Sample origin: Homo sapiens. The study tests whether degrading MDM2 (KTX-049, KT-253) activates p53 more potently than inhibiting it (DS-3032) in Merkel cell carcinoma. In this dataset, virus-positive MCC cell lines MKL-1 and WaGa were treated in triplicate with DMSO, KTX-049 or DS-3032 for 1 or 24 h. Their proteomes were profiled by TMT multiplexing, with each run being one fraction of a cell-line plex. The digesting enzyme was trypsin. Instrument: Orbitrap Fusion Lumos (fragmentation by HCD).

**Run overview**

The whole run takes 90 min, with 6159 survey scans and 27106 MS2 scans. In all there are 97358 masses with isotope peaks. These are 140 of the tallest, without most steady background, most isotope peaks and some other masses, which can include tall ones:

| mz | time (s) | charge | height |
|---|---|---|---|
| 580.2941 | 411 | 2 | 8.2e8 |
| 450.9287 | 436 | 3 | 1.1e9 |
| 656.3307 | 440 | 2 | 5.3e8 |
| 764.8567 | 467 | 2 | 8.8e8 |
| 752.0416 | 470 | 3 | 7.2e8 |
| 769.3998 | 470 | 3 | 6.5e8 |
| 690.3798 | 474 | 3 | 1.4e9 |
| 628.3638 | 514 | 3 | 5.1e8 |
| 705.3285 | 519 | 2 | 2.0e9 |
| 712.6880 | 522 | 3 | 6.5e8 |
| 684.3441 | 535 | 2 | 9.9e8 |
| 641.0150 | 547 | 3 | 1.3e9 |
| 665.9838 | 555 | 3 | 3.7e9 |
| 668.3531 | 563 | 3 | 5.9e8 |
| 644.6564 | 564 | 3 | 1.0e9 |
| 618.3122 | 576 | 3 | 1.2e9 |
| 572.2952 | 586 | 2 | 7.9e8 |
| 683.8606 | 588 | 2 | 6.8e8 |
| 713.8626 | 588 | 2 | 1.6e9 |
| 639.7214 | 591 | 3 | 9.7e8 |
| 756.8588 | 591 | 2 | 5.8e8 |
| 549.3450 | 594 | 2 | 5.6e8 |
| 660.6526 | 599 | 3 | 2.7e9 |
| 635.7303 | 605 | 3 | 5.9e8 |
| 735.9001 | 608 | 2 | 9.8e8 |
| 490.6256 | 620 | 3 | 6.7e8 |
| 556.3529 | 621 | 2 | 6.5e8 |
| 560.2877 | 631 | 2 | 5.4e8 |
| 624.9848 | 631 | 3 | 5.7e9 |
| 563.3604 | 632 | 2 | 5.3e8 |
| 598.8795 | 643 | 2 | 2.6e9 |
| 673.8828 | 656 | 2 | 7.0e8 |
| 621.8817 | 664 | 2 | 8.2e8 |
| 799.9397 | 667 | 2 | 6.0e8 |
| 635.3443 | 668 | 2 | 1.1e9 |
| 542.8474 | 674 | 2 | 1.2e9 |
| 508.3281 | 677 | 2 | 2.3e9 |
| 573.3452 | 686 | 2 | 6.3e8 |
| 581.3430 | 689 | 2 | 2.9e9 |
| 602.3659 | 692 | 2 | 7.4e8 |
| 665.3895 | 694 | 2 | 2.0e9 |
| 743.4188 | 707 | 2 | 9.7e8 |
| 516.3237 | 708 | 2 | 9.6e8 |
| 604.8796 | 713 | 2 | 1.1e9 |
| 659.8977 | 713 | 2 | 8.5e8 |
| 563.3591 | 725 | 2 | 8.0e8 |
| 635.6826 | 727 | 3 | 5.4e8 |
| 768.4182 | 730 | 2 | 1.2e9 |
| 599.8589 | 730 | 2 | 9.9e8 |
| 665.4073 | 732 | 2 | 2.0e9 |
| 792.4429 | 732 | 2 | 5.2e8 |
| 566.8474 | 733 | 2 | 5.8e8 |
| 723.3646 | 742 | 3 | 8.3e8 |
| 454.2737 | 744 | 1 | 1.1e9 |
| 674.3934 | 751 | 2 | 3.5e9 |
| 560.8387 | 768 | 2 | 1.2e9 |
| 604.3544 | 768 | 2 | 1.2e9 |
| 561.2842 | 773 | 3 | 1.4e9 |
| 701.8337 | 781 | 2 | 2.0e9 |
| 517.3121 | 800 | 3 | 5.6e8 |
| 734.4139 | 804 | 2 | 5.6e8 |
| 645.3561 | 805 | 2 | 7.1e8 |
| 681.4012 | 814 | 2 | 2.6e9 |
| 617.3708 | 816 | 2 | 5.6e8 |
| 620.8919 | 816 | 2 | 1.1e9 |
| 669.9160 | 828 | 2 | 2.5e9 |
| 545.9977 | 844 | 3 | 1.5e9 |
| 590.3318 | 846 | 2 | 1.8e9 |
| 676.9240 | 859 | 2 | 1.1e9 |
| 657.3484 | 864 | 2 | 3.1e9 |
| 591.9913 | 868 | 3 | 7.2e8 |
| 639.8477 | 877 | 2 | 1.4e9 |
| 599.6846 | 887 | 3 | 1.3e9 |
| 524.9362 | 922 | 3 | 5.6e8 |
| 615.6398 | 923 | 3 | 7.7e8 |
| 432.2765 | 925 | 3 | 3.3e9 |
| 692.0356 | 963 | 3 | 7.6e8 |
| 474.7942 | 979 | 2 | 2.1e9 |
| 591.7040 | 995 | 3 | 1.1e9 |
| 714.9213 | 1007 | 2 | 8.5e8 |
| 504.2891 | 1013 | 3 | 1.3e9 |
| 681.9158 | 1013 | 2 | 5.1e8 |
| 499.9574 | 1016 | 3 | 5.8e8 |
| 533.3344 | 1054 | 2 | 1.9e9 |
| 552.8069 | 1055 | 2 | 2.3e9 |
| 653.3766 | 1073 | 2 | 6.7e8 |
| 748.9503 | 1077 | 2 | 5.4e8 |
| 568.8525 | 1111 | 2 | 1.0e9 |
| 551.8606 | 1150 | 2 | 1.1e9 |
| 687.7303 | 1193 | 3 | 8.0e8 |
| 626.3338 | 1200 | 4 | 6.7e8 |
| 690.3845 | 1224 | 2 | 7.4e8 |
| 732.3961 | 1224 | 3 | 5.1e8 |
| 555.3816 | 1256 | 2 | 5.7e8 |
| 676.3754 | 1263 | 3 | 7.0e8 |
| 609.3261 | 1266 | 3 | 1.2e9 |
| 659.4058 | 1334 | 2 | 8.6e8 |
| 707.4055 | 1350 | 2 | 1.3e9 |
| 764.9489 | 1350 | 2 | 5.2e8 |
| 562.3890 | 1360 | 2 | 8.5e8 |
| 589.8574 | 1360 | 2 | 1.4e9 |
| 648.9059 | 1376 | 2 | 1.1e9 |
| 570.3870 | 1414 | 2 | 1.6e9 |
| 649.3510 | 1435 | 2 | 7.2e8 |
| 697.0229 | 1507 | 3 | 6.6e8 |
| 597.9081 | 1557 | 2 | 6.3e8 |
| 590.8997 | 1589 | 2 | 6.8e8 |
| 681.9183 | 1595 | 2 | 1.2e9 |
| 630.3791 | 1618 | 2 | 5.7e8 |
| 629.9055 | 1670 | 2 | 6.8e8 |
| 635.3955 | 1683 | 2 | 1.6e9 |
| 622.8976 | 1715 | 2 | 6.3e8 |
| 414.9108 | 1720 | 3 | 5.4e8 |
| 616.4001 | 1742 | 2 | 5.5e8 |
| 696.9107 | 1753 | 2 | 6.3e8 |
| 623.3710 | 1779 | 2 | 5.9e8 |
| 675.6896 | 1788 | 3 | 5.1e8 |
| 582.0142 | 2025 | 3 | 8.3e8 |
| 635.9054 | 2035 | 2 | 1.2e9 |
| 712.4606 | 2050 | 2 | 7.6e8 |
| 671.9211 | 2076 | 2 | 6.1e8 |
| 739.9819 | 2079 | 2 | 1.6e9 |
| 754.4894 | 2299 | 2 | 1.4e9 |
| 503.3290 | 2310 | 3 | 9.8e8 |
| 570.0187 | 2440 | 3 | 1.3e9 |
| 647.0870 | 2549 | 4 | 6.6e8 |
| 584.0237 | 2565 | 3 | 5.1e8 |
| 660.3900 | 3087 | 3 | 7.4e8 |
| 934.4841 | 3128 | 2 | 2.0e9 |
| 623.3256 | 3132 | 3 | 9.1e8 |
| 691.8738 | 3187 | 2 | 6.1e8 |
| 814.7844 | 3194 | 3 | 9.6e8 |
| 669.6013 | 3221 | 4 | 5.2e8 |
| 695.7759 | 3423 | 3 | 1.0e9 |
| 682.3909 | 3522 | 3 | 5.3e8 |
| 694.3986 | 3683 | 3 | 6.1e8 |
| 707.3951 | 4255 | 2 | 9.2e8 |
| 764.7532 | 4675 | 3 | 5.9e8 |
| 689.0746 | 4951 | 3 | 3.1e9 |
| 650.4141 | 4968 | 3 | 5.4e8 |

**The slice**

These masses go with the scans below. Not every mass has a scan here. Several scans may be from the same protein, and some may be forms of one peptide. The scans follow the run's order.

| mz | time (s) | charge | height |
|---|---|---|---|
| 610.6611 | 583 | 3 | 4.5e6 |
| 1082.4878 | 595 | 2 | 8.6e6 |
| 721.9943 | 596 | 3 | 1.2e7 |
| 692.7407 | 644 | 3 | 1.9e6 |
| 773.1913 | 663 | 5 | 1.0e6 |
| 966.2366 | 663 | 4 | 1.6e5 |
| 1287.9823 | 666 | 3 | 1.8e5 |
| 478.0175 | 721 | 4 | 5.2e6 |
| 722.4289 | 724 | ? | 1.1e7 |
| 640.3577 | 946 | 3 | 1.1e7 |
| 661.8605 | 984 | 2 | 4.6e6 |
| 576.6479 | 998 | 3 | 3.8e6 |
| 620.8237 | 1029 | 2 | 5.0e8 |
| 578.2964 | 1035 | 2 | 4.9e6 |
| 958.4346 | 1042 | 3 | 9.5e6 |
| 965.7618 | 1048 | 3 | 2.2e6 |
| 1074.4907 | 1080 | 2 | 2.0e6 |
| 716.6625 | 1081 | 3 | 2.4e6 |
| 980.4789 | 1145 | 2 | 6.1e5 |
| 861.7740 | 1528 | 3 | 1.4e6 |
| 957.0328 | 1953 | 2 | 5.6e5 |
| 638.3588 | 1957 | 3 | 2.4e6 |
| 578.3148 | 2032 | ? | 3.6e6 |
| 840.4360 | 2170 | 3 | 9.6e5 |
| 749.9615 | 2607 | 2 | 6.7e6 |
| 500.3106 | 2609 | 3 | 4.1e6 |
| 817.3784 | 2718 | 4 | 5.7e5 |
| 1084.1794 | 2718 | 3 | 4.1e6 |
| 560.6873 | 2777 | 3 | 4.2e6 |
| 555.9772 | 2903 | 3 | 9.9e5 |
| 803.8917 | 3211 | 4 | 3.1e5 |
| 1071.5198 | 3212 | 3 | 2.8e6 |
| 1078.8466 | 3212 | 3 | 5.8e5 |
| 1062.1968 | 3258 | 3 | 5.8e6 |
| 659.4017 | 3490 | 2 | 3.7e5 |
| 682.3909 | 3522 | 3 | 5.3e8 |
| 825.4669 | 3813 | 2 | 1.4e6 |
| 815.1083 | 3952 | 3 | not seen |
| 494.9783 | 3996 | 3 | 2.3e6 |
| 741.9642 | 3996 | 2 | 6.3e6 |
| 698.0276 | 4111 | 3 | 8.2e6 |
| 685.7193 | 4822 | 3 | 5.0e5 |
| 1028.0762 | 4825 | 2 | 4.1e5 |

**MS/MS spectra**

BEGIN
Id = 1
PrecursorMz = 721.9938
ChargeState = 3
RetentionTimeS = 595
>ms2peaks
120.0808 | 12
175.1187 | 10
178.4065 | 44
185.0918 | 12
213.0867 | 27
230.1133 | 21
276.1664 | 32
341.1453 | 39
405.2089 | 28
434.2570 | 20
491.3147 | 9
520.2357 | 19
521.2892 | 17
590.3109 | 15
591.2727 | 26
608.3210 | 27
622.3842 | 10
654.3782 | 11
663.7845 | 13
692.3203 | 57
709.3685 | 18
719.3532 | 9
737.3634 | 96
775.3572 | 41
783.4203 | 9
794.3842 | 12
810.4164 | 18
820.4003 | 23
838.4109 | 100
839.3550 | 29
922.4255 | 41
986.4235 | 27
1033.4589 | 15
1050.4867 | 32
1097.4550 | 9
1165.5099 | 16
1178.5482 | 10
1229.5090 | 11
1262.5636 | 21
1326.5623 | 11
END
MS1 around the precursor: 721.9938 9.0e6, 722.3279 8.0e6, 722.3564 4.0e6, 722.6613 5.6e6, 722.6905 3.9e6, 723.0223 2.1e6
Leading candidate: (+304.21)-ESSETPDQFM(+15.99)TADETR - near certain, 99%
From: CD44 antigen (CD44, P16070)
Matched peaks:
ion	m/z
y1	175.1187
y2	276.1664
y3	405.2089
y4	520.2357
y5	591.2727
y6	692.3203
y7	839.3550
y8	986.4235
y10	1229.5090
y11	1326.5623
y11^2+	663.7845
b1	434.2570
b2	521.2892
b3	608.3210
b4	737.3634
b5	838.4109
b7	1050.4867
b8	1178.5482
y7-64	775.3572
y8-64	922.4255
y9-17	1097.4550
y10-64	1165.5099
y11-64	1262.5636
b3-18	590.3109
b4-18	719.3532
b5-18	820.4003
a4	709.3685
a5	810.4164
internal-PD-28	185.0918
internal-PD	213.0867
internal-PDQ	341.1453
immonium F	120.0808

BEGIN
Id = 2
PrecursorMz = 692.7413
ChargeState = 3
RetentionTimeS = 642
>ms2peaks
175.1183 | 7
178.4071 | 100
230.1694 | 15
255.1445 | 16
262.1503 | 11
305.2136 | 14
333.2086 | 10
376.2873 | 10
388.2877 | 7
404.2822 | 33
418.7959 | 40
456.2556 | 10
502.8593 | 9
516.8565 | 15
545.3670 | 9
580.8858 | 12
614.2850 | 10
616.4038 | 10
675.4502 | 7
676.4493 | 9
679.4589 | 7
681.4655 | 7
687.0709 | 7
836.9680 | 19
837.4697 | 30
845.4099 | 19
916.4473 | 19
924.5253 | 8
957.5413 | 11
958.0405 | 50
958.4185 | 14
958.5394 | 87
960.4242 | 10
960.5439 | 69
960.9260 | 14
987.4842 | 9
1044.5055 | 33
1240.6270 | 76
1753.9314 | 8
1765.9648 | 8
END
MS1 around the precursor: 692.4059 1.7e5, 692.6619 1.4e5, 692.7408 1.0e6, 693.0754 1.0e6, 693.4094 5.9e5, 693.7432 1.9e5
Leading candidate: (+304.21)-VK(+304.21)PVGAAGGSSTPSPR - near certain, 99%
From: Killer cell lectin-like receptor subfamily G member 2 (KLRG2, A4D1S0)
Matched peaks:
ion	m/z
y1	175.1183
y4	456.2556
y9	845.4099
y10	916.4473
y11	987.4842
y12	1044.5055
y14	1240.6270
y15^2+	836.9680
b1	404.2822
b2^2+	418.7959
b4^2+	516.8565
b5^2+	545.3670
b6^2+	580.8858
b7^2+	616.4038
y2-17	255.1445
a1	376.2873
cleaved tag	305.2136
y15^2+ 13C	837.4697

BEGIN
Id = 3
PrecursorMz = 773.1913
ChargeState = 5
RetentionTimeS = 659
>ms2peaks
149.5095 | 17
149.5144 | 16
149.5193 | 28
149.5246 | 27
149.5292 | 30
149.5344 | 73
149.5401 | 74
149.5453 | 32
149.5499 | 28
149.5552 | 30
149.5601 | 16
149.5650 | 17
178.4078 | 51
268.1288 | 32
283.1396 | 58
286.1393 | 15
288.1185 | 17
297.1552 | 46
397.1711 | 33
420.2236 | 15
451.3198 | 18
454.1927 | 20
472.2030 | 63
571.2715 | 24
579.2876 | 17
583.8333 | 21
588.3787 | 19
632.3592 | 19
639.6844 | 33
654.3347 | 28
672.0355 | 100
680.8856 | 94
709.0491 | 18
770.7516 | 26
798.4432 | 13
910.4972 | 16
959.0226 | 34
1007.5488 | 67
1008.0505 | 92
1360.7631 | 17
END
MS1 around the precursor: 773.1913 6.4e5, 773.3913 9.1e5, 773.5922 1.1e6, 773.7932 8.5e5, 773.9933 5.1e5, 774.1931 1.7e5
Leading candidate: (+42.01)-AATEGVGEAAQGGEPGQPAQPPPQPHPPPPQQQHK(+304.21) - very likely, 90%
From: Protein farnesyltransferase/geranylgeranyltransferase type-1 subunit alpha (FNTA, P49354)
Matched peaks:
ion	m/z
y1	451.3198
y2	588.3787
y7^2+	583.8333
y8^2+	632.3592
y9	1360.7631
y9^2+	680.8856
y13^2+	910.4972
y14^2+	959.0226
y14^3+	639.6844
y15^2+	1007.5488
y15^3+	672.0355
y18^3+	770.7516
b3	286.1393
b5	472.2030
b6	571.2715
b3-18	268.1288
b4-18	397.1711
b5-18	454.1927
internal-PGQ	283.1396
internal-TEG	288.1185
internal-QPA	297.1552
internal-QPPP	420.2236
internal-PPQQQ	579.2876
internal-PPPQPH	654.3347
y15^2+ 13C	1008.0505

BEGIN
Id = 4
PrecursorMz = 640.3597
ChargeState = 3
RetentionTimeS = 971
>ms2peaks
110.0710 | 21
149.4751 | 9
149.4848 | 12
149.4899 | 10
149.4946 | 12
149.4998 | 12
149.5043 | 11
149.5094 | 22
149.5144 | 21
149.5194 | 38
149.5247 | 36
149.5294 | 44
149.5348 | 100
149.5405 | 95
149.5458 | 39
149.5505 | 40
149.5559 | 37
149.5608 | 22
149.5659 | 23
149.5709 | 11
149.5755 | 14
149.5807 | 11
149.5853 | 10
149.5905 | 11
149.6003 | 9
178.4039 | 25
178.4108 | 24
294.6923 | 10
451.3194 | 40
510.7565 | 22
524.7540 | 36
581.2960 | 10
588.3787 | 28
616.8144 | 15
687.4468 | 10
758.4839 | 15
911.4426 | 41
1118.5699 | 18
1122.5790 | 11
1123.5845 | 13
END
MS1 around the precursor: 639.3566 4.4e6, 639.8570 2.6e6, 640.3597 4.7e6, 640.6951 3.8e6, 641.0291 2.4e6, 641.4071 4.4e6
Leading candidate: (+304.21)-FTNEDHLAVHK(+304.21) - near certain, 99%
From: Cyclic AMP-dependent transcription factor ATF-7 (ATF7, P17544) (or a close relative)
Matched peaks:
ion	m/z
y1	451.3194
y2	588.3787
y2^2+	294.6923
y3	687.4468
y4	758.4839
b5	911.4426
b6^2+	524.7540
b7^2+	581.2960
b8^2+	616.8144
immonium H	110.0710

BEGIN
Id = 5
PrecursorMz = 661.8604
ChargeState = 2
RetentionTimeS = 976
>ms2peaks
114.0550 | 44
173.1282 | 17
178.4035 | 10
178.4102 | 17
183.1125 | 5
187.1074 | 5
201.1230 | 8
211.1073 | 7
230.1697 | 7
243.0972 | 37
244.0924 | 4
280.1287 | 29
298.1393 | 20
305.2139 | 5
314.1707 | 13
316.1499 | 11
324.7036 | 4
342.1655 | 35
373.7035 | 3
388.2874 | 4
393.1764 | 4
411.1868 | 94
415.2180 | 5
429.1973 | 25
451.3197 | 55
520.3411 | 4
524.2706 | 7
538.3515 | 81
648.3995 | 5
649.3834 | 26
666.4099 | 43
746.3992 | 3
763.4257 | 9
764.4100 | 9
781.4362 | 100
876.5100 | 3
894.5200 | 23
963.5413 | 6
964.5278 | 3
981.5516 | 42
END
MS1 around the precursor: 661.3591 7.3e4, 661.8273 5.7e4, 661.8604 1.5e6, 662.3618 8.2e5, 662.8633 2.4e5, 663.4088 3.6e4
Leading candidate: (+42.01)-AEVSIDQSK(+304.21) - near certain, 99%
From: Coiled-coil domain-containing protein 50 (CCDC50, Q8IVM0)
Matched peaks:
ion	m/z
y1	451.3197
y2	538.3515
y3	666.4099
y4	781.4362
y5	894.5200
y6	981.5516
b1	114.0550
b2	243.0972
b3	342.1655
b4	429.1973
y2-18	520.3411
y3-18	648.3995
y3-17	649.3834
y4-18	763.4257
y4-17	764.4100
y5-18	876.5100
y6-18	963.5413
y6-17	964.5278
b4-18	411.1868
b5-18	524.2706
a3	314.1707
internal-SI-28	173.1282
internal-SI-18	183.1125
internal-VS	187.1074
internal-SI	201.1230
internal-DQ	244.0924
internal-EVS-18	298.1393
internal-EVS	316.1499
internal-VSID	415.2180
cleaved tag	305.2139

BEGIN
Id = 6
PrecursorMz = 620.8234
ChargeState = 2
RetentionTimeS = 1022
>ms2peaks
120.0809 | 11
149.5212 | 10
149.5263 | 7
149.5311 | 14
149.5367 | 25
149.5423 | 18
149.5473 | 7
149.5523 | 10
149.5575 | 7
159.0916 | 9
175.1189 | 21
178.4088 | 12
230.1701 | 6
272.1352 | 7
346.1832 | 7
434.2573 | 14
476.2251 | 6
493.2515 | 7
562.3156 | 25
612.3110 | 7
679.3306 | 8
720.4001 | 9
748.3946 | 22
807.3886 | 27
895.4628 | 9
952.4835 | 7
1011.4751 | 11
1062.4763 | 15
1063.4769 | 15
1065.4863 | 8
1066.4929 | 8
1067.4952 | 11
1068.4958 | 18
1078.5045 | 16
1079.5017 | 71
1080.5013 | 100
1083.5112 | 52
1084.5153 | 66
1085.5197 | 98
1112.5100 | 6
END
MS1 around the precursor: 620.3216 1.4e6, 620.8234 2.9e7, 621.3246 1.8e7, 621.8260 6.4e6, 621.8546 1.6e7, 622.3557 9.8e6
Leading candidate: (+304.21)-EQWFGNR - near certain, 99%
From: CD44 antigen (CD44, P16070)
Matched peaks:
ion	m/z
y1	175.1189
y3	346.1832
y4	493.2515
y5	679.3306
y6	807.3886
b1	434.2573
b2	562.3156
b3	748.3946
b4	895.4628
b5	952.4835
y2-17	272.1352
y4-17	476.2251
a3	720.4001
parent-17^2+	612.3110
immonium F	120.0809
immonium W	159.0916

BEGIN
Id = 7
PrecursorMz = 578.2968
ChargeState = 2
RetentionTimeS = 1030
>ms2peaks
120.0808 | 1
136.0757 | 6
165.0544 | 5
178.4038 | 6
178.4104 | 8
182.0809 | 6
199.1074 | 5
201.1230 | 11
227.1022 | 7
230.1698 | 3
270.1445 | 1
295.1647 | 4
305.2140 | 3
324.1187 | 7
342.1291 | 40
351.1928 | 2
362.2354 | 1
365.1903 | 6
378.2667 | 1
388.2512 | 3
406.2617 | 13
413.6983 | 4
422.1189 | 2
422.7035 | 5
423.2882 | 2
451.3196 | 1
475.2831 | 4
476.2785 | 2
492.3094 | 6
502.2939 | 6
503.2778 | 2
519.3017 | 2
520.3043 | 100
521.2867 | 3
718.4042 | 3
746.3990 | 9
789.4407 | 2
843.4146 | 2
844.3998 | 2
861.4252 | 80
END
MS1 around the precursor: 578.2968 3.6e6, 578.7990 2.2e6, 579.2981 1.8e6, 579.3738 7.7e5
Leading candidate: (+304.21)-TNPEDIY - near certain, 98%
From: CD44 antigen (CD44, P16070)
Matched peaks:
ion	m/z
y1	182.0809
y2	295.1647
b1	406.2617
b2	520.3043
b4	746.3990
b5	861.4252
b2-18	502.2939
b2-17	503.2778
b5-18	843.4146
b5-17	844.3998
a1	378.2667
a2	492.3094
a4	718.4042
internal-PE-28	199.1074
internal-PE	227.1022
internal-PED-18	324.1187
internal-PED	342.1291
immonium Y	136.0757
cleaved tag	305.2140

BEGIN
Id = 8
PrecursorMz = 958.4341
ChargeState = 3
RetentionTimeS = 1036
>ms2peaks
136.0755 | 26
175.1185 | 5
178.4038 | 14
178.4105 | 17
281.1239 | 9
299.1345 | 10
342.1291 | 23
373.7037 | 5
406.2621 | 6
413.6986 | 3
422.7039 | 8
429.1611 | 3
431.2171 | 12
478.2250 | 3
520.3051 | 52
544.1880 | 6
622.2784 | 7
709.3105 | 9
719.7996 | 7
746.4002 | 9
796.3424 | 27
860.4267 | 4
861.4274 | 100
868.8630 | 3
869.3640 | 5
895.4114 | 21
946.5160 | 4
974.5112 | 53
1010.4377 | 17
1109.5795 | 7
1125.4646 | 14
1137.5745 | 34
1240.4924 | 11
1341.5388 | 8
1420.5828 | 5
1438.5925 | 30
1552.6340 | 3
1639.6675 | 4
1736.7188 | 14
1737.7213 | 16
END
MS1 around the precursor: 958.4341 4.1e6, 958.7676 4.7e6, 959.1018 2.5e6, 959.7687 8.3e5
Against scan 7, this peptide measures about 1717.70 Da heavier. The peaks in common include that scan's b1, b2, b4 and b5.
Leading candidate: (+304.21)-TNPEDIYPSNPTDDDVSSGSSSER - near certain, 99%
From: CD44 antigen (CD44, P16070)
Matched peaks:
ion	m/z
y1	175.1185
y4	478.2250
y6	622.2784
y7	709.3105
y8	796.3424
y9	895.4114
y10	1010.4377
y11	1125.4646
y12	1240.4924
y13	1341.5388
y14	1438.5925
y14^2+	719.7996
y15	1552.6340
y16	1639.6675
y17	1736.7188
y17^2+	868.8630
b1	406.2621
b2	520.3051
b4	746.4002
b5	861.4274
b6	974.5112
b7	1137.5745
y14-18	1420.5828
a6	946.5160
a7	1109.5795
internal-PSN-18	281.1239
internal-PSN	299.1345
internal-PED	342.1291
internal-PTDD	429.1611
internal-PTDDD	544.1880
immonium Y	136.0755
y17^2+ 13C	869.3640
y17 13C	1737.7213

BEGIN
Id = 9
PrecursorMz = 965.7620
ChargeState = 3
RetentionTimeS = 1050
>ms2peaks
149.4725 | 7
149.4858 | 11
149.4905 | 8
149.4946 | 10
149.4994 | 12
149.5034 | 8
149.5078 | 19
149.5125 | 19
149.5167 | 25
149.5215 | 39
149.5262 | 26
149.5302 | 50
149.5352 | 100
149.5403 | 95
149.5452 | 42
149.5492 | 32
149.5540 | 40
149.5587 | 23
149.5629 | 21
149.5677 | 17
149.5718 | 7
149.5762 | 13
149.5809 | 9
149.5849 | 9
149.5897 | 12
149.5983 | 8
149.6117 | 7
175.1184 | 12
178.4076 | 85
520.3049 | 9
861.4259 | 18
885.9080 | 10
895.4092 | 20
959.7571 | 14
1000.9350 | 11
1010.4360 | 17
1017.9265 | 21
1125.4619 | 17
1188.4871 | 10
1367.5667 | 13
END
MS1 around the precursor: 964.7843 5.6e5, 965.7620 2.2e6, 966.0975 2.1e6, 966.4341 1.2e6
Leading candidate: (+304.21)-TNPEDIYPSNPTDDDVSSGSSSER with a sodium ion in place of a proton (+21.982 Da); the site is not settled - toss-up, 40%; alternatively something else - toss-up, 60%
From: CD44 antigen (CD44, P16070), if the peptide is right
Matched peaks:
ion	m/z
y1	175.1184
y9	895.4092
y10	1010.4360
y11	1125.4619
y19^2+	1017.9265
y22^2+	1188.4871
b2	520.3049
b5	861.4259
parent-18^3+	959.7571

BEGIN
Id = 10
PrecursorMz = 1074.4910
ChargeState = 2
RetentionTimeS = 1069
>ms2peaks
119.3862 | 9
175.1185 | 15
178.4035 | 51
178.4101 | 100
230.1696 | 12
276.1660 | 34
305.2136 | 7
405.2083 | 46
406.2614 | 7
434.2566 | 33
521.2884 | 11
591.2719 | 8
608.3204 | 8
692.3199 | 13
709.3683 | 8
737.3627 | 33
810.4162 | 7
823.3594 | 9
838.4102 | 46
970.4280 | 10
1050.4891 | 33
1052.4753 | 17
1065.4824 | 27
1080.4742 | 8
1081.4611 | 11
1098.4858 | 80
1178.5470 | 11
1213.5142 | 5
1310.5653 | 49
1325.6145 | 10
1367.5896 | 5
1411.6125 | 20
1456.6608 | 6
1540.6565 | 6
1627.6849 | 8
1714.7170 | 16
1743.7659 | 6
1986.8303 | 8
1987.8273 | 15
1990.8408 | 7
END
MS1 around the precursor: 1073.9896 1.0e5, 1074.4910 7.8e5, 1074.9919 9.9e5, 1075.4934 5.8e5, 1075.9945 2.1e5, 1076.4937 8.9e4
Relative to scan 1, the neutral mass is about 15.99 Da lighter. The peaks in common include that scan's b5, b7, b8, y1, y2, y3, y5 and y6. Shifted by that mass: that scan's y7 to 823.3594, y8 to 970.4280, y10 to 1213.5142, y11 to 1310.5653.
Leading candidate: (+304.21)-ESSETPDQFMTADETR - near certain, 99%
From: CD44 antigen (CD44, P16070)
Matched peaks:
ion	m/z
y1	175.1185
y2	276.1660
y3	405.2083
y5	591.2719
y6	692.3199
y7	823.3594
y8	970.4280
y9	1098.4858
y10	1213.5142
y11	1310.5653
y12	1411.6125
y13	1540.6565
y14	1627.6849
y15	1714.7170
b1	434.2566
b2	521.2884
b3	608.3204
b4	737.3627
b5	838.4102
b7	1050.4891
b8	1178.5470
b9	1325.6145
b10	1456.6608
b13	1743.7659
y9-18	1080.4742
y9-17	1081.4611
a1	406.2614
a4	709.3683
a5	810.4162
parent-18^2+	1065.4824
cleaved tag	305.2136

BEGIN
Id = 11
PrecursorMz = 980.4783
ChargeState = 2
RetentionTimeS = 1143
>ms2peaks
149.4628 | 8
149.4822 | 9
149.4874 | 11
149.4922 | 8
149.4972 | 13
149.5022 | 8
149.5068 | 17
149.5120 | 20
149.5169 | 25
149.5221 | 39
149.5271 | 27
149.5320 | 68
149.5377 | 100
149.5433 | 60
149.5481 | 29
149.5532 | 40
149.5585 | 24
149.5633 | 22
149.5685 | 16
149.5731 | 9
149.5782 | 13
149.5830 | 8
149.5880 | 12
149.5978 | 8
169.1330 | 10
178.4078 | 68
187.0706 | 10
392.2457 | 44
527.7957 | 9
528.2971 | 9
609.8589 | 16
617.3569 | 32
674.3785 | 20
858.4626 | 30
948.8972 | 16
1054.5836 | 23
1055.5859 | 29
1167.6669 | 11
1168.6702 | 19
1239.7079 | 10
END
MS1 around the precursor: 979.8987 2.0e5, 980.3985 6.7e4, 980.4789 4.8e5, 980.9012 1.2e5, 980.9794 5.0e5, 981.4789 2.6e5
Leading candidate: (+304.21)-SPQGPSPVLAEDSEGEG - very likely, 90%
From: Cell cycle checkpoint control protein RAD9A (RAD9A, Q99638)
Matched peaks:
ion	m/z
b1	392.2457
b3	617.3569
b4	674.3785
b6	858.4626
b8	1054.5836
b9	1167.6669
y2-18	187.0706
b8 13C	1055.5859

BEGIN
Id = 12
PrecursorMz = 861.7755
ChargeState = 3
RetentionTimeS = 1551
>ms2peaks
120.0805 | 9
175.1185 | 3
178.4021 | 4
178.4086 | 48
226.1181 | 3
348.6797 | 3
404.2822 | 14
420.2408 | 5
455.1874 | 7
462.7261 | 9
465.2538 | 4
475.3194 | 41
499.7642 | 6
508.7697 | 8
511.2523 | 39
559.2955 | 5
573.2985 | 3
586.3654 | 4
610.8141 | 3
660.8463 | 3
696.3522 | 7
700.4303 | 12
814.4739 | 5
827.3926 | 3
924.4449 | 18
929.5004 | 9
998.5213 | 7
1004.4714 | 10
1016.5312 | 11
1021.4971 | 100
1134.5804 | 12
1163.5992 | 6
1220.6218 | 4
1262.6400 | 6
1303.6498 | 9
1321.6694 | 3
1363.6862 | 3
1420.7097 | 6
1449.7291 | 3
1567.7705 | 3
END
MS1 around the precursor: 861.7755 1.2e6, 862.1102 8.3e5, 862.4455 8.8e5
Leading candidate: (+304.21)-VAPQNDSFGTQLPPMHQQQR - near certain, 99%
From: a variant or close relative of Far upstream element-binding protein 1 (FUBP1, Q96AE4)
Matched peaks:
ion	m/z
y1	175.1185
y4	559.2955
y5	696.3522
y5^2+	348.6797
y6	827.3926
y7	924.4449
y7^2+	462.7261
y8	1021.4971
y8^2+	511.2523
y9	1134.5804
y10	1262.6400
y11	1363.6862
y12	1420.7097
y13	1567.7705
b1	404.2822
b2	475.3194
b4	700.4303
b5	814.4739
b6	929.5004
b7	1016.5312
b8	1163.5992
b9	1220.6218
b10	1321.6694
b11	1449.7291
y8-17	1004.4714
b7-18	998.5213
b10-18	1303.6498
internal-PQ	226.1181
internal-PQND	455.1874
immonium F	120.0805

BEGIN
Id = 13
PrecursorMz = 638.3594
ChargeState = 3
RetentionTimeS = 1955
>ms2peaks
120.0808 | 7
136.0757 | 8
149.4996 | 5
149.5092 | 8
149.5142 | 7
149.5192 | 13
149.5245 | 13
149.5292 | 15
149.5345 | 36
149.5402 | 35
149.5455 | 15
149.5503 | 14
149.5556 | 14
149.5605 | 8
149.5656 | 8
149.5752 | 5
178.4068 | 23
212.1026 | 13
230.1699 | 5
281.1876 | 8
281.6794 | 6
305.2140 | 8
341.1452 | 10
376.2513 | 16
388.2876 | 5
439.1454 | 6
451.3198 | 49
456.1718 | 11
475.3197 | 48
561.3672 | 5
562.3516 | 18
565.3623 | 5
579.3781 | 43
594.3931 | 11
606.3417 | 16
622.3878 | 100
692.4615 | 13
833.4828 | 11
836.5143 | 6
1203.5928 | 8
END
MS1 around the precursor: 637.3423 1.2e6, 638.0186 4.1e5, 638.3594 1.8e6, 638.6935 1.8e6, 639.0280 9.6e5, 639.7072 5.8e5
Leading candidate: (+304.21)-AVFPNEDGSLQK(+304.21) - near certain, 99%
From: Heme-binding protein 1 (HEBP1, Q9NRV9)
Matched peaks:
ion	m/z
y1	451.3198
y2	579.3781
y3	692.4615
y5	836.5143
b1	376.2513
b2	475.3197
b3	622.3878
b5	833.4828
y2-18	561.3672
y2-17	562.3516
y2-17^2+	281.6794
b9-18	1203.5928
a3	594.3931
internal-PN	212.1026
internal-PNE	341.1452
internal-PNED	456.1718
immonium F	120.0808
cleaved tag	305.2140

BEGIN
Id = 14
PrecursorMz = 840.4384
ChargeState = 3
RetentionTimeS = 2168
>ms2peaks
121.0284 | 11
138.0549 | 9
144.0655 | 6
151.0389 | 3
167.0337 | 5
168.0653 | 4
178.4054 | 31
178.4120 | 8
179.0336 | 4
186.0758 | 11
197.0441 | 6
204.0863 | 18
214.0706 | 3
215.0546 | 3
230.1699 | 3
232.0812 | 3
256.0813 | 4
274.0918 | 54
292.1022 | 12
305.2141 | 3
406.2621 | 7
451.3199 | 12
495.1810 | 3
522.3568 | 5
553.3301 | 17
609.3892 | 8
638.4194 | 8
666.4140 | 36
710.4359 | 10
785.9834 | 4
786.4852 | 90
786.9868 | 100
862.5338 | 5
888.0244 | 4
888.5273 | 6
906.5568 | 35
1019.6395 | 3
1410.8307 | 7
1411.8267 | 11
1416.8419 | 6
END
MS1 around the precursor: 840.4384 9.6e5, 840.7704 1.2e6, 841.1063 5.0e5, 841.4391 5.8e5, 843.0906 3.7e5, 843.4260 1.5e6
Leading candidate: (+304.21)-TFIPVTSAK(+304.21) and O-linked sugar of composition HexNAc1Hex1NeuAc2 (+947.323 Da), position not fixed by the fragments - very likely, 90%
From: CD44 antigen (CD44, P16070)
Matched peaks:
ion	m/z
y1	451.3199
y2	522.3568
y3	609.3892
y4	710.4359
y6	906.5568
y7	1019.6395
b1	406.2621
b2	553.3301
b3	666.4140
b5	862.5338
a3	638.4194
HexNAc fragment	138.0549
HexNAc fragment	144.0655
HexNAc-2H2O	168.0653
HexNAc-H2O	186.0758
HexNAc	204.0863
NeuAc-H2O	274.0918
NeuAc	292.1022
Y0^2+	786.4852
Y1^2+	888.0244
cleaved tag	305.2141
Y0^2+ 13C	786.9868
Y1^2+ 13C	888.5273

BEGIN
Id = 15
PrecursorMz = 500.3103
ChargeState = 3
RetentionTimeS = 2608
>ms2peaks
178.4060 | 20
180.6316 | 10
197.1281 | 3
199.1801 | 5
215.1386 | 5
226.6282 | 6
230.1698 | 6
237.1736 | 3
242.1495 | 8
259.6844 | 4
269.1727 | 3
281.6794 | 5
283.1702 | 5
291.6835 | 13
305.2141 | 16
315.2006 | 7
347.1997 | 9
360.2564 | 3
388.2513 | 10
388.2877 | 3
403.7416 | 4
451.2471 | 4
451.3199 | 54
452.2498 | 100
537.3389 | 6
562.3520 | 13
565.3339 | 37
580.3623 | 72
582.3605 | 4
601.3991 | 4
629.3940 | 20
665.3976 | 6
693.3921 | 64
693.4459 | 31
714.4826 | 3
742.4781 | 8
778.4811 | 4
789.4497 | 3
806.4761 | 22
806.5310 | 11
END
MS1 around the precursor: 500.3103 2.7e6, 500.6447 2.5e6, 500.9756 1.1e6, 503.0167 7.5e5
Leading candidate: (+304.21)-M(+15.99)LQLLEK(+304.21) - near certain, 99%
From: Ethylmalonyl-CoA decarboxylase (ECHDC1, Q9NTX5)
Matched peaks:
ion	m/z
y1	451.3199
y2	580.3623
y3	693.4459
y4	806.5310
b1	452.2498
b2	565.3339
b3	693.3921
b4	806.4761
y2-18	562.3520
y2-18^2+	281.6794
b3-64	629.3940
b4-64	742.4781
b4-17	789.4497
a2	537.3389
a3	665.3976
a4	778.4811
internal-LQ	242.1495
cleaved tag	305.2141

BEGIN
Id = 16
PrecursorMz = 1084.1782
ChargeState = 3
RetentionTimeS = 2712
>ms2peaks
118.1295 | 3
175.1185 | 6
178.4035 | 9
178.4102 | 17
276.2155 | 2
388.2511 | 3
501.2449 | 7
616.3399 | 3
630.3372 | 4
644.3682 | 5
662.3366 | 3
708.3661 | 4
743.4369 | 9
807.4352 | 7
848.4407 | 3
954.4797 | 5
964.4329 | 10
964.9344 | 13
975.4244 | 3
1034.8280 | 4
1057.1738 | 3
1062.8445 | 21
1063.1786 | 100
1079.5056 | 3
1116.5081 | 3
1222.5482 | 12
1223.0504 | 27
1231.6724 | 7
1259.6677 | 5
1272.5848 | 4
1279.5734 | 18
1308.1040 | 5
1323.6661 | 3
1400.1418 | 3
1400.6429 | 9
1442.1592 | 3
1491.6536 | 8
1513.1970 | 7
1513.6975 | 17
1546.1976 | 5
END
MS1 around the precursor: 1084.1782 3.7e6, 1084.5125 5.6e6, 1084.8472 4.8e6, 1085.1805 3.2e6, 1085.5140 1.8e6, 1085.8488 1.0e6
Leading candidate: unassigned

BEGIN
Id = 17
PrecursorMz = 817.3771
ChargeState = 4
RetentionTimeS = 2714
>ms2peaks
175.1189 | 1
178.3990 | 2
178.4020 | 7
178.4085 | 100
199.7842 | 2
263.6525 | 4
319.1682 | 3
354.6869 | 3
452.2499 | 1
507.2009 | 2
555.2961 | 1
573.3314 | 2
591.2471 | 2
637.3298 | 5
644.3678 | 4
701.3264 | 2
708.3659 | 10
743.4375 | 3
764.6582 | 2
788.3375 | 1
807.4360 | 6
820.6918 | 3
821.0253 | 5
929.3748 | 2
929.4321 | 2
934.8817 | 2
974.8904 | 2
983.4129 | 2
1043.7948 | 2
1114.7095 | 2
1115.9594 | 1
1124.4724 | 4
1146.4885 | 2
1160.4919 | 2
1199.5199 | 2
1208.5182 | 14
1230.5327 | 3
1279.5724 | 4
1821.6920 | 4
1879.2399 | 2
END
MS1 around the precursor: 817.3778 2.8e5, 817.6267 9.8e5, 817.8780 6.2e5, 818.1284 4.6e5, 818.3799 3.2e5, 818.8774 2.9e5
Leading candidate: (+304.21)-M(+15.99)GQAVPAPTGAPPGGQPDYSAAWAEYYR with a calcium ion in place of two protons (+37.947 Da) (unlocalised) - toss-up, 40%; alternatively something else - toss-up, 60%
From: Far upstream element-binding protein 1 (FUBP1, Q96AE4), if the peptide is right
Matched peaks:
ion	m/z
y1	175.1189
y5	701.3264
y10	1279.5724
y16^2+	934.8817
y17^2+	983.4129
y21^2+	1146.4885
y23^2+	1230.5327
b1	452.2499
b3	637.3298
b4	708.3659
b5	807.4360
y17-17^2+	974.8904
b3-64	573.3314
b4-64	644.3678
b5-64	743.4375

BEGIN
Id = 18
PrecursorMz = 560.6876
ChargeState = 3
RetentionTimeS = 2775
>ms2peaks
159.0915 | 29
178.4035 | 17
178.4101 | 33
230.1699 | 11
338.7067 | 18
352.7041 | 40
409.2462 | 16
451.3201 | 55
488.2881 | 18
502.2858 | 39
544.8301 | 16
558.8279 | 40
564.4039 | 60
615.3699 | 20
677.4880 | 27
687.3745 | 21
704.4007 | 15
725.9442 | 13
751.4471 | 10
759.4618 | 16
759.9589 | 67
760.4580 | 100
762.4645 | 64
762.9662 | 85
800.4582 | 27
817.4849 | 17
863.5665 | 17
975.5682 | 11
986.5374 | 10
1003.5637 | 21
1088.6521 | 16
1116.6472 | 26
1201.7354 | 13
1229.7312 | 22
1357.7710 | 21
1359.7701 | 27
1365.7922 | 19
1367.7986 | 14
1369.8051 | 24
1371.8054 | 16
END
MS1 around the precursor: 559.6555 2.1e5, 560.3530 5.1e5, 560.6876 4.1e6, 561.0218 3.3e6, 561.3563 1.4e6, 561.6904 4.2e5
Leading candidate: (+304.21)-RNEIWLLK(+304.21) - near certain, 99%
From: Heme-binding protein 1 (HEBP1, Q9NRV9)
Matched peaks:
ion	m/z
y1	451.3201
y2	564.4039
y3	677.4880
y4	863.5665
b3	704.4007
b3^2+	352.7041
b4	817.4849
b4^2+	409.2462
b5	1003.5637
b5^2+	502.2858
b6	1116.6472
b6^2+	558.8279
b7	1229.7312
b7^2+	615.3699
y7-18	1201.7354
b3-17	687.3745
b4-17	800.4582
b5-17	986.5374
a5	975.5682
a6	1088.6521
immonium W	159.0915

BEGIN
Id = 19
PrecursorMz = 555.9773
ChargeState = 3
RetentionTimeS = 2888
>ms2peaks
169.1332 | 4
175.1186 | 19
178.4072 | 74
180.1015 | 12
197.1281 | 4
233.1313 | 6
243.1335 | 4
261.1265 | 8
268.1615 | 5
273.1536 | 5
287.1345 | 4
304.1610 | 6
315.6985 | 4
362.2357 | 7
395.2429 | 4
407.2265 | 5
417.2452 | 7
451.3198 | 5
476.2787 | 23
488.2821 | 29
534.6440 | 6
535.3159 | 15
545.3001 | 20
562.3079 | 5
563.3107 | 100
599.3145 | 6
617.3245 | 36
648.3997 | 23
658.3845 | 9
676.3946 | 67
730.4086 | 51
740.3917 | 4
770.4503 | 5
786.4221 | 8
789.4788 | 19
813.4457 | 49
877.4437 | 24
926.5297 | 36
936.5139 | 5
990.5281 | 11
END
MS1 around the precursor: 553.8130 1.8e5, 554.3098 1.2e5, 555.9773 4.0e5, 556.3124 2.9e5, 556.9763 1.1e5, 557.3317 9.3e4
Leading candidate: (+304.21)-GNSIIM(+15.99)LEALER - near certain, 99%
From: Putative small nuclear ribonucleoprotein G-like protein 15 (SNRPGP15, A8MWD9) (or a close relative)
Matched peaks:
ion	m/z
y1	175.1186
y2	304.1610
y3	417.2452
y4	488.2821
y5	617.3245
y6	730.4086
y7	877.4437
y8	990.5281
b1	362.2357
b2	476.2787
b3	563.3107
b4	676.3946
b5	789.4788
b6	936.5139
y2-17	287.1345
y5-18	599.3145
y7-64	813.4457
y8-64	926.5297
b3-18	545.3001
b4-18	658.3845
a3	535.3159
a4	648.3997
parent-64^3+	534.6440
internal-IM(+15.99)-28	233.1313
internal-LE	243.1335
internal-IM(+15.99)	261.1265

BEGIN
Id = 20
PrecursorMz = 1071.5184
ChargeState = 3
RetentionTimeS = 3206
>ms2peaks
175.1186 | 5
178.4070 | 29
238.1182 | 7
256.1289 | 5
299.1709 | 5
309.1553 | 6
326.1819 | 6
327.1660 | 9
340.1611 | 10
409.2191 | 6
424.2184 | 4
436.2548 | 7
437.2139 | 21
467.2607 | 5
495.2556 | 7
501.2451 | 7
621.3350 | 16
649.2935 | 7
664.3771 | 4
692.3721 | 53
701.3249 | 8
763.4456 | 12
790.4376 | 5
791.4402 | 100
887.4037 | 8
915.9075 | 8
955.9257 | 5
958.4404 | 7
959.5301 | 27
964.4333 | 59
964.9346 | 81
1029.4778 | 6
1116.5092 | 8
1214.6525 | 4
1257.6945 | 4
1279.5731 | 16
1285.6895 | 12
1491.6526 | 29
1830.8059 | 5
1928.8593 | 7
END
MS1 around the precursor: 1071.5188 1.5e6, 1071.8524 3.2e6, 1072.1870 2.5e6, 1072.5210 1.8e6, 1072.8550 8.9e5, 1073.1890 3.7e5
Leading candidate: (+304.21)-MGQAVPAPTGAPPGGQPDYSAAWAEYYR - near certain, 99%
From: Far upstream element-binding protein 1 (FUBP1, Q96AE4)
Matched peaks:
ion	m/z
y1	175.1186
y3	501.2451
y5	701.3249
y6	887.4037
y7	958.4404
y8	1029.4778
y9	1116.5092
y10	1279.5731
y12	1491.6526
y16	1830.8059
y16^2+	915.9075
y17^2+	964.4333
b1	436.2548
b3	621.3350
b4	692.3721
b5	791.4402
b7	959.5301
b10	1214.6525
b11	1285.6895
y17-17^2+	955.9257
a4	664.3771
a5	763.4456
a11	1257.6945
internal-PTG-18	238.1182
internal-PTG	256.1289
internal-QAV	299.1709
internal-PPGG	309.1553
internal-APTG	327.1660
internal-PGGQ	340.1611
internal-PAPTG	424.2184
internal-PPGGQ	437.2139
internal-PAPTGA	495.2556
y17^2+ 13C	964.9346

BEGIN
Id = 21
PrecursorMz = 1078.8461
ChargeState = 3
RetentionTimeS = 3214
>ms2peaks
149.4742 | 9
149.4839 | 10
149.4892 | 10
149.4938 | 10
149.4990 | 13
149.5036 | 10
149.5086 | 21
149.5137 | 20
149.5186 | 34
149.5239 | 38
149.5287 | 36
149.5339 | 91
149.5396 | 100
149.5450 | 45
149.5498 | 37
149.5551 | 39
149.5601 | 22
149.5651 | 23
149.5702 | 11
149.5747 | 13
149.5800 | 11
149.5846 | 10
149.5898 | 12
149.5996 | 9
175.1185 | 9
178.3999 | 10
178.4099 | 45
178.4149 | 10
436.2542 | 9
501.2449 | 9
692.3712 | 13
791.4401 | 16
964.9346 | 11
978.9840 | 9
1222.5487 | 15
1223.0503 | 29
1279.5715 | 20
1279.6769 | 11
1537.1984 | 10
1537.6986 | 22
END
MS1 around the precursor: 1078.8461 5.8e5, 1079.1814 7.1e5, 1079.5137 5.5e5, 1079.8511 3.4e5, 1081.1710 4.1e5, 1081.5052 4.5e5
Leading candidate: (+304.21)-MGQAVPAPTGAPPGGQPDYSAAWAEYYR with a sodium ion in place of a proton (+21.982 Da); the site is not settled - toss-up, 40%; alternatively something else - toss-up, 60%
From: Far upstream element-binding protein 1 (FUBP1, Q96AE4), if the peptide is right
Matched peaks:
ion	m/z
y1	175.1185
y3	501.2449
y10	1279.5715
y23^2+	1222.5487
b1	436.2542
b4	692.3712
b5	791.4401
y23^2+ 13C	1223.0503

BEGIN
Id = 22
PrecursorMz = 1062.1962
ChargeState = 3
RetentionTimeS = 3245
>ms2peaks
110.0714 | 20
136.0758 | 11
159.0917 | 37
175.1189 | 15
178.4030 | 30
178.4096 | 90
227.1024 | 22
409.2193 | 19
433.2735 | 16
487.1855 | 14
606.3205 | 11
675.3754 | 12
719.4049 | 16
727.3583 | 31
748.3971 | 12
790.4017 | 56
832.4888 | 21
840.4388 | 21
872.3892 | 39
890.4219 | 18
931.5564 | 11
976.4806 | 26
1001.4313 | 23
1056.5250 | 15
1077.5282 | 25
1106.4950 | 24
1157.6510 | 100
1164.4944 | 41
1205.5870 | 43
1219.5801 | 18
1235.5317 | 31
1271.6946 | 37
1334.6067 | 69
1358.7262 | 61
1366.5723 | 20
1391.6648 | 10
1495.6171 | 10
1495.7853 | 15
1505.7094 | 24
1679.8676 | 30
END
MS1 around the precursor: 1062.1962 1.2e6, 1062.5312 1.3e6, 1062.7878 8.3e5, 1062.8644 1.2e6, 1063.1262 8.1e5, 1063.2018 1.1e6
Leading candidate: (+304.21)-QNQDWTQWNPSHSNPEVLLQTTTR - near certain, 99%
From: CD44 antigen (CD44, P16070)
Matched peaks:
ion	m/z
y1	175.1189
y5	606.3205
y6	719.4049
y7	832.4888
y8	931.5564
y10	1157.6510
y11	1271.6946
y12	1358.7262
y13	1495.7853
y13^2+	748.3971
y15	1679.8676
y15^2+	840.4388
b1	433.2735
b3	675.3754
b4	790.4017
b5	976.4806
b6	1077.5282
b7	1205.5870
b8	1391.6648
b9	1505.7094
parent-17^3+	1056.5250
internal-PE	227.1024
immonium H	110.0714
immonium W	159.0917
Probably co-isolated: (+304.21)-SGYDYSELDPEMEMAYEGQYDAYR [z=3] - y3 409.2193, b4 727.3583, y7 872.3892, b5 890.4219, y8 1001.4313, b7 1106.4950, y9 1164.4944, b8 1219.5801, y10 1235.5317, b9 1334.6067, y11 1366.5723, y12 1495.6171

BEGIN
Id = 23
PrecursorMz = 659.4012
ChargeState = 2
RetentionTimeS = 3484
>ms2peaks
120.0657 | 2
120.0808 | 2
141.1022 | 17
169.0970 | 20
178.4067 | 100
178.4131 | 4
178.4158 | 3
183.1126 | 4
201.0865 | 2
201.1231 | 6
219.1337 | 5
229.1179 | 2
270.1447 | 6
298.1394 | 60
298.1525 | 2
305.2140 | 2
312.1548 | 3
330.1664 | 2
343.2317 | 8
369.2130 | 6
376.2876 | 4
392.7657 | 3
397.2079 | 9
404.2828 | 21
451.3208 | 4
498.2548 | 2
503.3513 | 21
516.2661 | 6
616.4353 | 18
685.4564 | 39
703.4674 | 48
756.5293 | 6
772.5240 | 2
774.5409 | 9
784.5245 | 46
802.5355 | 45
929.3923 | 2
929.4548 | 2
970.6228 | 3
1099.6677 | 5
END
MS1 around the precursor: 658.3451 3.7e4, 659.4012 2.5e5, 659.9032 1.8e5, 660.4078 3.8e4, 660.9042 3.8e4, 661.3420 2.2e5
Leading candidate: (+304.21)-VVLSVPAEVT - near certain, 99%
From: Enolase-phosphatase E1 (ENOPH1, Q9UHY7)
Matched peaks:
ion	m/z
y1	120.0657
y2	219.1337
y5	516.2661
b1	404.2828
b2	503.3513
b3	616.4353
b4	703.4674
b5	802.5355
b7	970.6228
b8	1099.6677
y2-18	201.1231
y3-18	330.1664
y5-18	498.2548
b4-18	685.4564
b5-18	784.5245
a1	376.2876
a5	774.5409
internal-PA-28	141.1022
internal-PA	169.0970
internal-AE	201.0865
internal-EV	229.1179
internal-PAE	298.1394
internal-VPAE	397.2079
cleaved tag	305.2140

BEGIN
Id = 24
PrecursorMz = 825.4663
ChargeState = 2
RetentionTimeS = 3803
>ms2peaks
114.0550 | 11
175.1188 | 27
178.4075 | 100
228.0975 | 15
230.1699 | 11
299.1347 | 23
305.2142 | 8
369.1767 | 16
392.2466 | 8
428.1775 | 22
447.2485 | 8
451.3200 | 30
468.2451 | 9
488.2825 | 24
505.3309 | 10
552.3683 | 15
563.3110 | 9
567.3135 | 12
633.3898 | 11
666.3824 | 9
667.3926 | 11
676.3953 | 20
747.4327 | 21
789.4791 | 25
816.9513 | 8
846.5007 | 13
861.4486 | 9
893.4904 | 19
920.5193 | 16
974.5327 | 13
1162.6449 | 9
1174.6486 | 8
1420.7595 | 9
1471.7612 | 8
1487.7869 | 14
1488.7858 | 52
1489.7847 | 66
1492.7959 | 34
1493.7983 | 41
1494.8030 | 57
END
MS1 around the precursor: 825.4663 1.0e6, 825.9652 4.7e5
Compared with scan 19, the neutral mass is about 15.99 Da lighter. The peaks in common include that scan's b3, b4, b5, y1 and y4. Moved by the same mass: that scan's b6 to 920.5193, y7 to 861.4486, y8 to 974.5327.
Leading candidate: (+304.21)-GNSIIMLEALER - near certain, 99%
From: Putative small nuclear ribonucleoprotein G-like protein 15 (SNRPGP15, A8MWD9) (or a close relative)
Matched peaks:
ion	m/z
y1	175.1188
y4	488.2825
y7	861.4486
y8	974.5327
y10	1174.6486
b3	563.3110
b4	676.3953
b5	789.4791
b6	920.5193
b8	1162.6449
parent-17^2+	816.9513
cleaved tag	305.2142

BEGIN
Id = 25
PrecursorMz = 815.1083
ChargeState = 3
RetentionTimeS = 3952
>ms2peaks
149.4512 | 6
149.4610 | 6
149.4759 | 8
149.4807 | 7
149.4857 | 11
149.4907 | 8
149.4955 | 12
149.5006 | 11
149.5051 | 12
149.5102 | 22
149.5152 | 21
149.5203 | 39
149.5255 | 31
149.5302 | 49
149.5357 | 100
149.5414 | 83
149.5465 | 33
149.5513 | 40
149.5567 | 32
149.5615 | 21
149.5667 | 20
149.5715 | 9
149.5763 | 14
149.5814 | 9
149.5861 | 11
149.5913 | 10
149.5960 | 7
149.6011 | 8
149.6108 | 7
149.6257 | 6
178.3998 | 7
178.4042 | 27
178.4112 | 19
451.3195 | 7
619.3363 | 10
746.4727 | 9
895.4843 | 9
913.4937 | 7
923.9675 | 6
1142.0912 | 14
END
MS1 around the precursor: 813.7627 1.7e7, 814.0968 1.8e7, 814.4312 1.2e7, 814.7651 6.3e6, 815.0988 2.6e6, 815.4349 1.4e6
Leading candidate: no reliable match

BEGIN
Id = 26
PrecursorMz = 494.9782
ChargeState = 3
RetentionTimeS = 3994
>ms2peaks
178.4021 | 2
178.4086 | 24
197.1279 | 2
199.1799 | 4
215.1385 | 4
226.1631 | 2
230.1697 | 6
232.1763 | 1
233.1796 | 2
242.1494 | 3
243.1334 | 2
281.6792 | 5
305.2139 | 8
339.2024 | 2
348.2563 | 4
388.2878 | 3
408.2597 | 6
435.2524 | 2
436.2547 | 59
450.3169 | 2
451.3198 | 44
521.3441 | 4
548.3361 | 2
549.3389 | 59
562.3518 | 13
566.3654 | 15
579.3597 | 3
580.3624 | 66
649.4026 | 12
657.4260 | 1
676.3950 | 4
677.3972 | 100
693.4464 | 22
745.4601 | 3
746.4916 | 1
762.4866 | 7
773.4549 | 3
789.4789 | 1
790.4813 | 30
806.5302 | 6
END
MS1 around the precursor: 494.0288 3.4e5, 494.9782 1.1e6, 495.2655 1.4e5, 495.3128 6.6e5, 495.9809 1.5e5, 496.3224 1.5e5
Compared with scan 15, this peptide measures about 16.00 Da lighter. The peaks in common include scan 15's y1, y2, y3 and y4. Shifted by that mass: scan 15's b1 to 436.2547, b2 to 549.3389, b3 to 677.3972, b4 to 790.4813.
Leading candidate: (+304.21)-MLQLLEK(+304.21) - near certain, 99%
From: Ethylmalonyl-CoA decarboxylase (ECHDC1, Q9NTX5)
Matched peaks:
ion	m/z
y1	451.3198
y1^2+	226.1631
y2	580.3624
y3	693.4464
y4	806.5302
b1	436.2547
b2	549.3389
b3	677.3972
b4	790.4813
y2-18	562.3518
y2-18^2+	281.6792
b4-17	773.4549
a1	408.2597
a2	521.3441
a3	649.4026
a4	762.4866
internal-LE-28	215.1385
internal-LQ	242.1494
internal-LE	243.1334
cleaved tag	305.2139

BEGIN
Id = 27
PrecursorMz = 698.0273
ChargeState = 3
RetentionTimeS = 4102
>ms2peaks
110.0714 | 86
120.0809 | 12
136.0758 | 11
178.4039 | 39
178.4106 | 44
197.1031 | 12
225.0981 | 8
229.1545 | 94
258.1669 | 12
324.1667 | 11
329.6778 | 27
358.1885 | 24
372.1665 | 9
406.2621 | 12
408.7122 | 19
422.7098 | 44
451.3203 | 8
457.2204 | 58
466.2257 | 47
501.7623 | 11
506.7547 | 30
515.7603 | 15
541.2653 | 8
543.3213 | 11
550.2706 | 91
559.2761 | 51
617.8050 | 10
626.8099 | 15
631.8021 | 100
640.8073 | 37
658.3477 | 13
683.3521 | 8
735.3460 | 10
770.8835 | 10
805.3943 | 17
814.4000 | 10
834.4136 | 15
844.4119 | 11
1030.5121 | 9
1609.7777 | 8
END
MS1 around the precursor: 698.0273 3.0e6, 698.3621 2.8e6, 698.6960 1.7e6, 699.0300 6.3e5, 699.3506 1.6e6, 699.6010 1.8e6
Leading candidate: (+304.21)-THN(+0.98)GESVSYLFSHVPL - near certain, 99%
From: Ribose-phosphate pyrophosphokinase 1 (PRPS1, P60891) (or a close relative)
Matched peaks:
ion	m/z
y2	229.1545
b1	406.2621
b2	543.3213
b3	658.3477
b3^2+	329.6778
b4^2+	358.1885
b5	844.4119
b5^2+	422.7098
b6^2+	466.2257
b7	1030.5121
b7^2+	515.7603
b8^2+	559.2761
b9^2+	640.8073
b11^2+	770.8835
b12^2+	814.4000
b6-18^2+	457.2204
b7-18^2+	506.7547
b8-18^2+	550.2706
b9-18^2+	631.8021
b12-18	1609.7777
b12-18^2+	805.3943
internal-SH-28	197.1031
internal-SH	225.0981
internal-SHV	324.1667
internal-FSH	372.1665
immonium H	110.0714
immonium F	120.0809
immonium Y	136.0758

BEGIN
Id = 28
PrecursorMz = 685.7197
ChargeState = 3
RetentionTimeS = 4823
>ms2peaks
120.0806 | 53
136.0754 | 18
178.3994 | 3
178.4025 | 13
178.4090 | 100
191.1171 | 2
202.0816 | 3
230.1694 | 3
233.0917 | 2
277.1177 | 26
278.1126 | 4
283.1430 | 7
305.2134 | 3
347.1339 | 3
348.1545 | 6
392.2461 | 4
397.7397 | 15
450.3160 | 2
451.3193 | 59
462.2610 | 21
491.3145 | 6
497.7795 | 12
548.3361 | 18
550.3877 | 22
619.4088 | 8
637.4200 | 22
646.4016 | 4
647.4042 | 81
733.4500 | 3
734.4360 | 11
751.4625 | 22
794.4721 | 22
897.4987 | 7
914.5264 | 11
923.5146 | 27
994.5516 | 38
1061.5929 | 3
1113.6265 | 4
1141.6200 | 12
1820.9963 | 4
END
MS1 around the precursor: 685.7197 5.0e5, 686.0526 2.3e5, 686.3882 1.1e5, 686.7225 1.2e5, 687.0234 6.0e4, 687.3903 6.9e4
Leading candidate: (+304.21)-SVGVFEAFYNSVK(+304.21) - near certain, 99%
From: Vacuolar protein sorting-associated protein 26C (VPS26C, O14972)
Matched peaks:
ion	m/z
y1	451.3193
y2	550.3877
y3	637.4200
y4	751.4625
y5	914.5264
y6	1061.5929
b1	392.2461
b2	491.3145
b3	548.3361
b4	647.4042
b5	794.4721
b6	923.5146
b7	994.5516
b8	1141.6200
y3-18	619.4088
y4-18	733.4500
y4-17	734.4360
y5-17	897.4987
a8	1113.6265
internal-NS	202.0816
internal-FE	277.1177
internal-YN	278.1126
internal-FEA	348.1545
immonium F	120.0806
immonium Y	136.0754
cleaved tag	305.2134

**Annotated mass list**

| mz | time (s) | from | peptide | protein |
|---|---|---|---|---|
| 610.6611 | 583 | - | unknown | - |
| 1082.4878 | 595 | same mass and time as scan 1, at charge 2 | (+304.21)-ESSETPDQFM(+15.99)TADETR | CD44 |
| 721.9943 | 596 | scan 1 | (+304.21)-ESSETPDQFM(+15.99)TADETR | CD44 |
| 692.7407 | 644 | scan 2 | (+304.21)-VK(+304.21)PVGAAGGSSTPSPR | KLRG2 |
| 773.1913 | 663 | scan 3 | (+42.01)-AATEGVGEAAQGGEPGQPAQPPPQPHPPPPQQQHK(+304.21) | FNTA |
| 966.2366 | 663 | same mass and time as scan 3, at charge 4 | (+42.01)-AATEGVGEAAQGGEPGQPAQPPPQPHPPPPQQQHK(+304.21) | FNTA |
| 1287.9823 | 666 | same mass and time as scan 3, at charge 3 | (+42.01)-AATEGVGEAAQGGEPGQPAQPPPQPHPPPPQQQHK(+304.21) | FNTA |
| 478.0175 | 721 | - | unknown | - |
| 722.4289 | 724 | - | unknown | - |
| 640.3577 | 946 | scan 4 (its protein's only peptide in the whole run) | (+304.21)-FTNEDHLAVHK(+304.21) | ATF7 (or a close relative) (rests on one peptide) |
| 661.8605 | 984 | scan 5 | (+42.01)-AEVSIDQSK(+304.21) | CCDC50 |
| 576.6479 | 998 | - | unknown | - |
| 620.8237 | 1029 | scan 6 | (+304.21)-EQWFGNR | CD44 |
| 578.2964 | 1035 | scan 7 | (+304.21)-TNPEDIY | CD44 |
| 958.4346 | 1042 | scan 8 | (+304.21)-TNPEDIYPSNPTDDDVSSGSSSER | CD44 |
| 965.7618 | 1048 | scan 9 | (+304.21)-TNPEDIYPSNPTDDDVSSGSSSER with a sodium ion in place of a proton (+21.982 Da) (unlocalised) (only a guess) | CD44, if the peptide is right |
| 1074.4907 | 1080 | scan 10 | (+304.21)-ESSETPDQFMTADETR | CD44 |
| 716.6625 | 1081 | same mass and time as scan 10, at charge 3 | (+304.21)-ESSETPDQFMTADETR | CD44 |
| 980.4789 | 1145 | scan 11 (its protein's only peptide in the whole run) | (+304.21)-SPQGPSPVLAEDSEGEG | RAD9A (rests on one peptide) |
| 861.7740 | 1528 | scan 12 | (+304.21)-VAPQNDSFGTQLPPMHQQQR | a variant or close relative of FUBP1 |
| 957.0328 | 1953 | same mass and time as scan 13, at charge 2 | (+304.21)-AVFPNEDGSLQK(+304.21) | HEBP1 |
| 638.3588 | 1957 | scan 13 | (+304.21)-AVFPNEDGSLQK(+304.21) | HEBP1 |
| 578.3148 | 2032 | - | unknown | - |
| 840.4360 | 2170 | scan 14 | (+304.21)-TFIPVTSAK(+304.21) and O-linked sugar of composition HexNAc1Hex1NeuAc2 (+947.323 Da), position not fixed by the fragments | CD44 |
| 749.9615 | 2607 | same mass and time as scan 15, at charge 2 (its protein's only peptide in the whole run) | (+304.21)-M(+15.99)LQLLEK(+304.21) | ECHDC1 (rests on one peptide) |
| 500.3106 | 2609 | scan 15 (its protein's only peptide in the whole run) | (+304.21)-M(+15.99)LQLLEK(+304.21) | ECHDC1 (rests on one peptide) |
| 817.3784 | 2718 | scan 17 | (+304.21)-M(+15.99)GQAVPAPTGAPPGGQPDYSAAWAEYYR plus a calcium ion in place of two protons (+37.947 Da), site not determined (only a guess) | FUBP1, if the peptide is right |
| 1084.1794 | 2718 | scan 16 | unknown | - |
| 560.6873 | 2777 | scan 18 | (+304.21)-RNEIWLLK(+304.21) | HEBP1 |
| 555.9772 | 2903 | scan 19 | (+304.21)-GNSIIM(+15.99)LEALER | SNRPGP15 (or a close relative) |
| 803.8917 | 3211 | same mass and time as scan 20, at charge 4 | (+304.21)-MGQAVPAPTGAPPGGQPDYSAAWAEYYR | FUBP1 |
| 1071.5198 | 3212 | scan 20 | (+304.21)-MGQAVPAPTGAPPGGQPDYSAAWAEYYR | FUBP1 |
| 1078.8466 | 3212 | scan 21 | (+304.21)-MGQAVPAPTGAPPGGQPDYSAAWAEYYR + a sodium ion in place of a proton (+21.982 Da) (site open) (only a guess) | FUBP1, if the peptide is right |
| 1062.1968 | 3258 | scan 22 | (+304.21)-QNQDWTQWNPSHSNPEVLLQTTTR | CD44 |
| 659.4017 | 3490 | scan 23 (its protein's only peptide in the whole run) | (+304.21)-VVLSVPAEVT | ENOPH1 (rests on one peptide) |
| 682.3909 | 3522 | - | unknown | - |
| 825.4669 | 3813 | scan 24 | (+304.21)-GNSIIMLEALER | SNRPGP15 (or a close relative) |
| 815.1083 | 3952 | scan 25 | unknown | - |
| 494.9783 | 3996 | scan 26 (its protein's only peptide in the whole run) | (+304.21)-MLQLLEK(+304.21) | ECHDC1 (rests on one peptide) |
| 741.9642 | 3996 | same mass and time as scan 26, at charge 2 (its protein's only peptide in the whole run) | (+304.21)-MLQLLEK(+304.21) | ECHDC1 (rests on one peptide) |
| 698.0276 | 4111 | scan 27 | (+304.21)-THN(+0.98)GESVSYLFSHVPL | PRPS1 (or a close relative) |
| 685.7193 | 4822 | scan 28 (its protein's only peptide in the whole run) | (+304.21)-SVGVFEAFYNSVK(+304.21) | VPS26C (rests on one peptide) |
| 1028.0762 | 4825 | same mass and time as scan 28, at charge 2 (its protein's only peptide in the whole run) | (+304.21)-SVGVFEAFYNSVK(+304.21) | VPS26C (rests on one peptide) |

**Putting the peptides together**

- Scans 1, 6, 7, 8, 10, 14 and 22: 6 peptides of CD44 antigen (CD44, P16070). These scans cover residues 163-186, 320-343, 401-407, 572-580 and 716-731 of its 742 residues. Scan 9 may belong here too.
- Scans 12 and 20: 2 peptides of Far upstream element-binding protein 1 (FUBP1, Q96AE4) or of its close relatives. Scans 17 and 21 may belong here too.
- Scans 13 and 18: 2 peptides of Heme-binding protein 1 (HEBP1, Q9NRV9). These scans cover residues 85-96 and 181-188 of its 189 residues.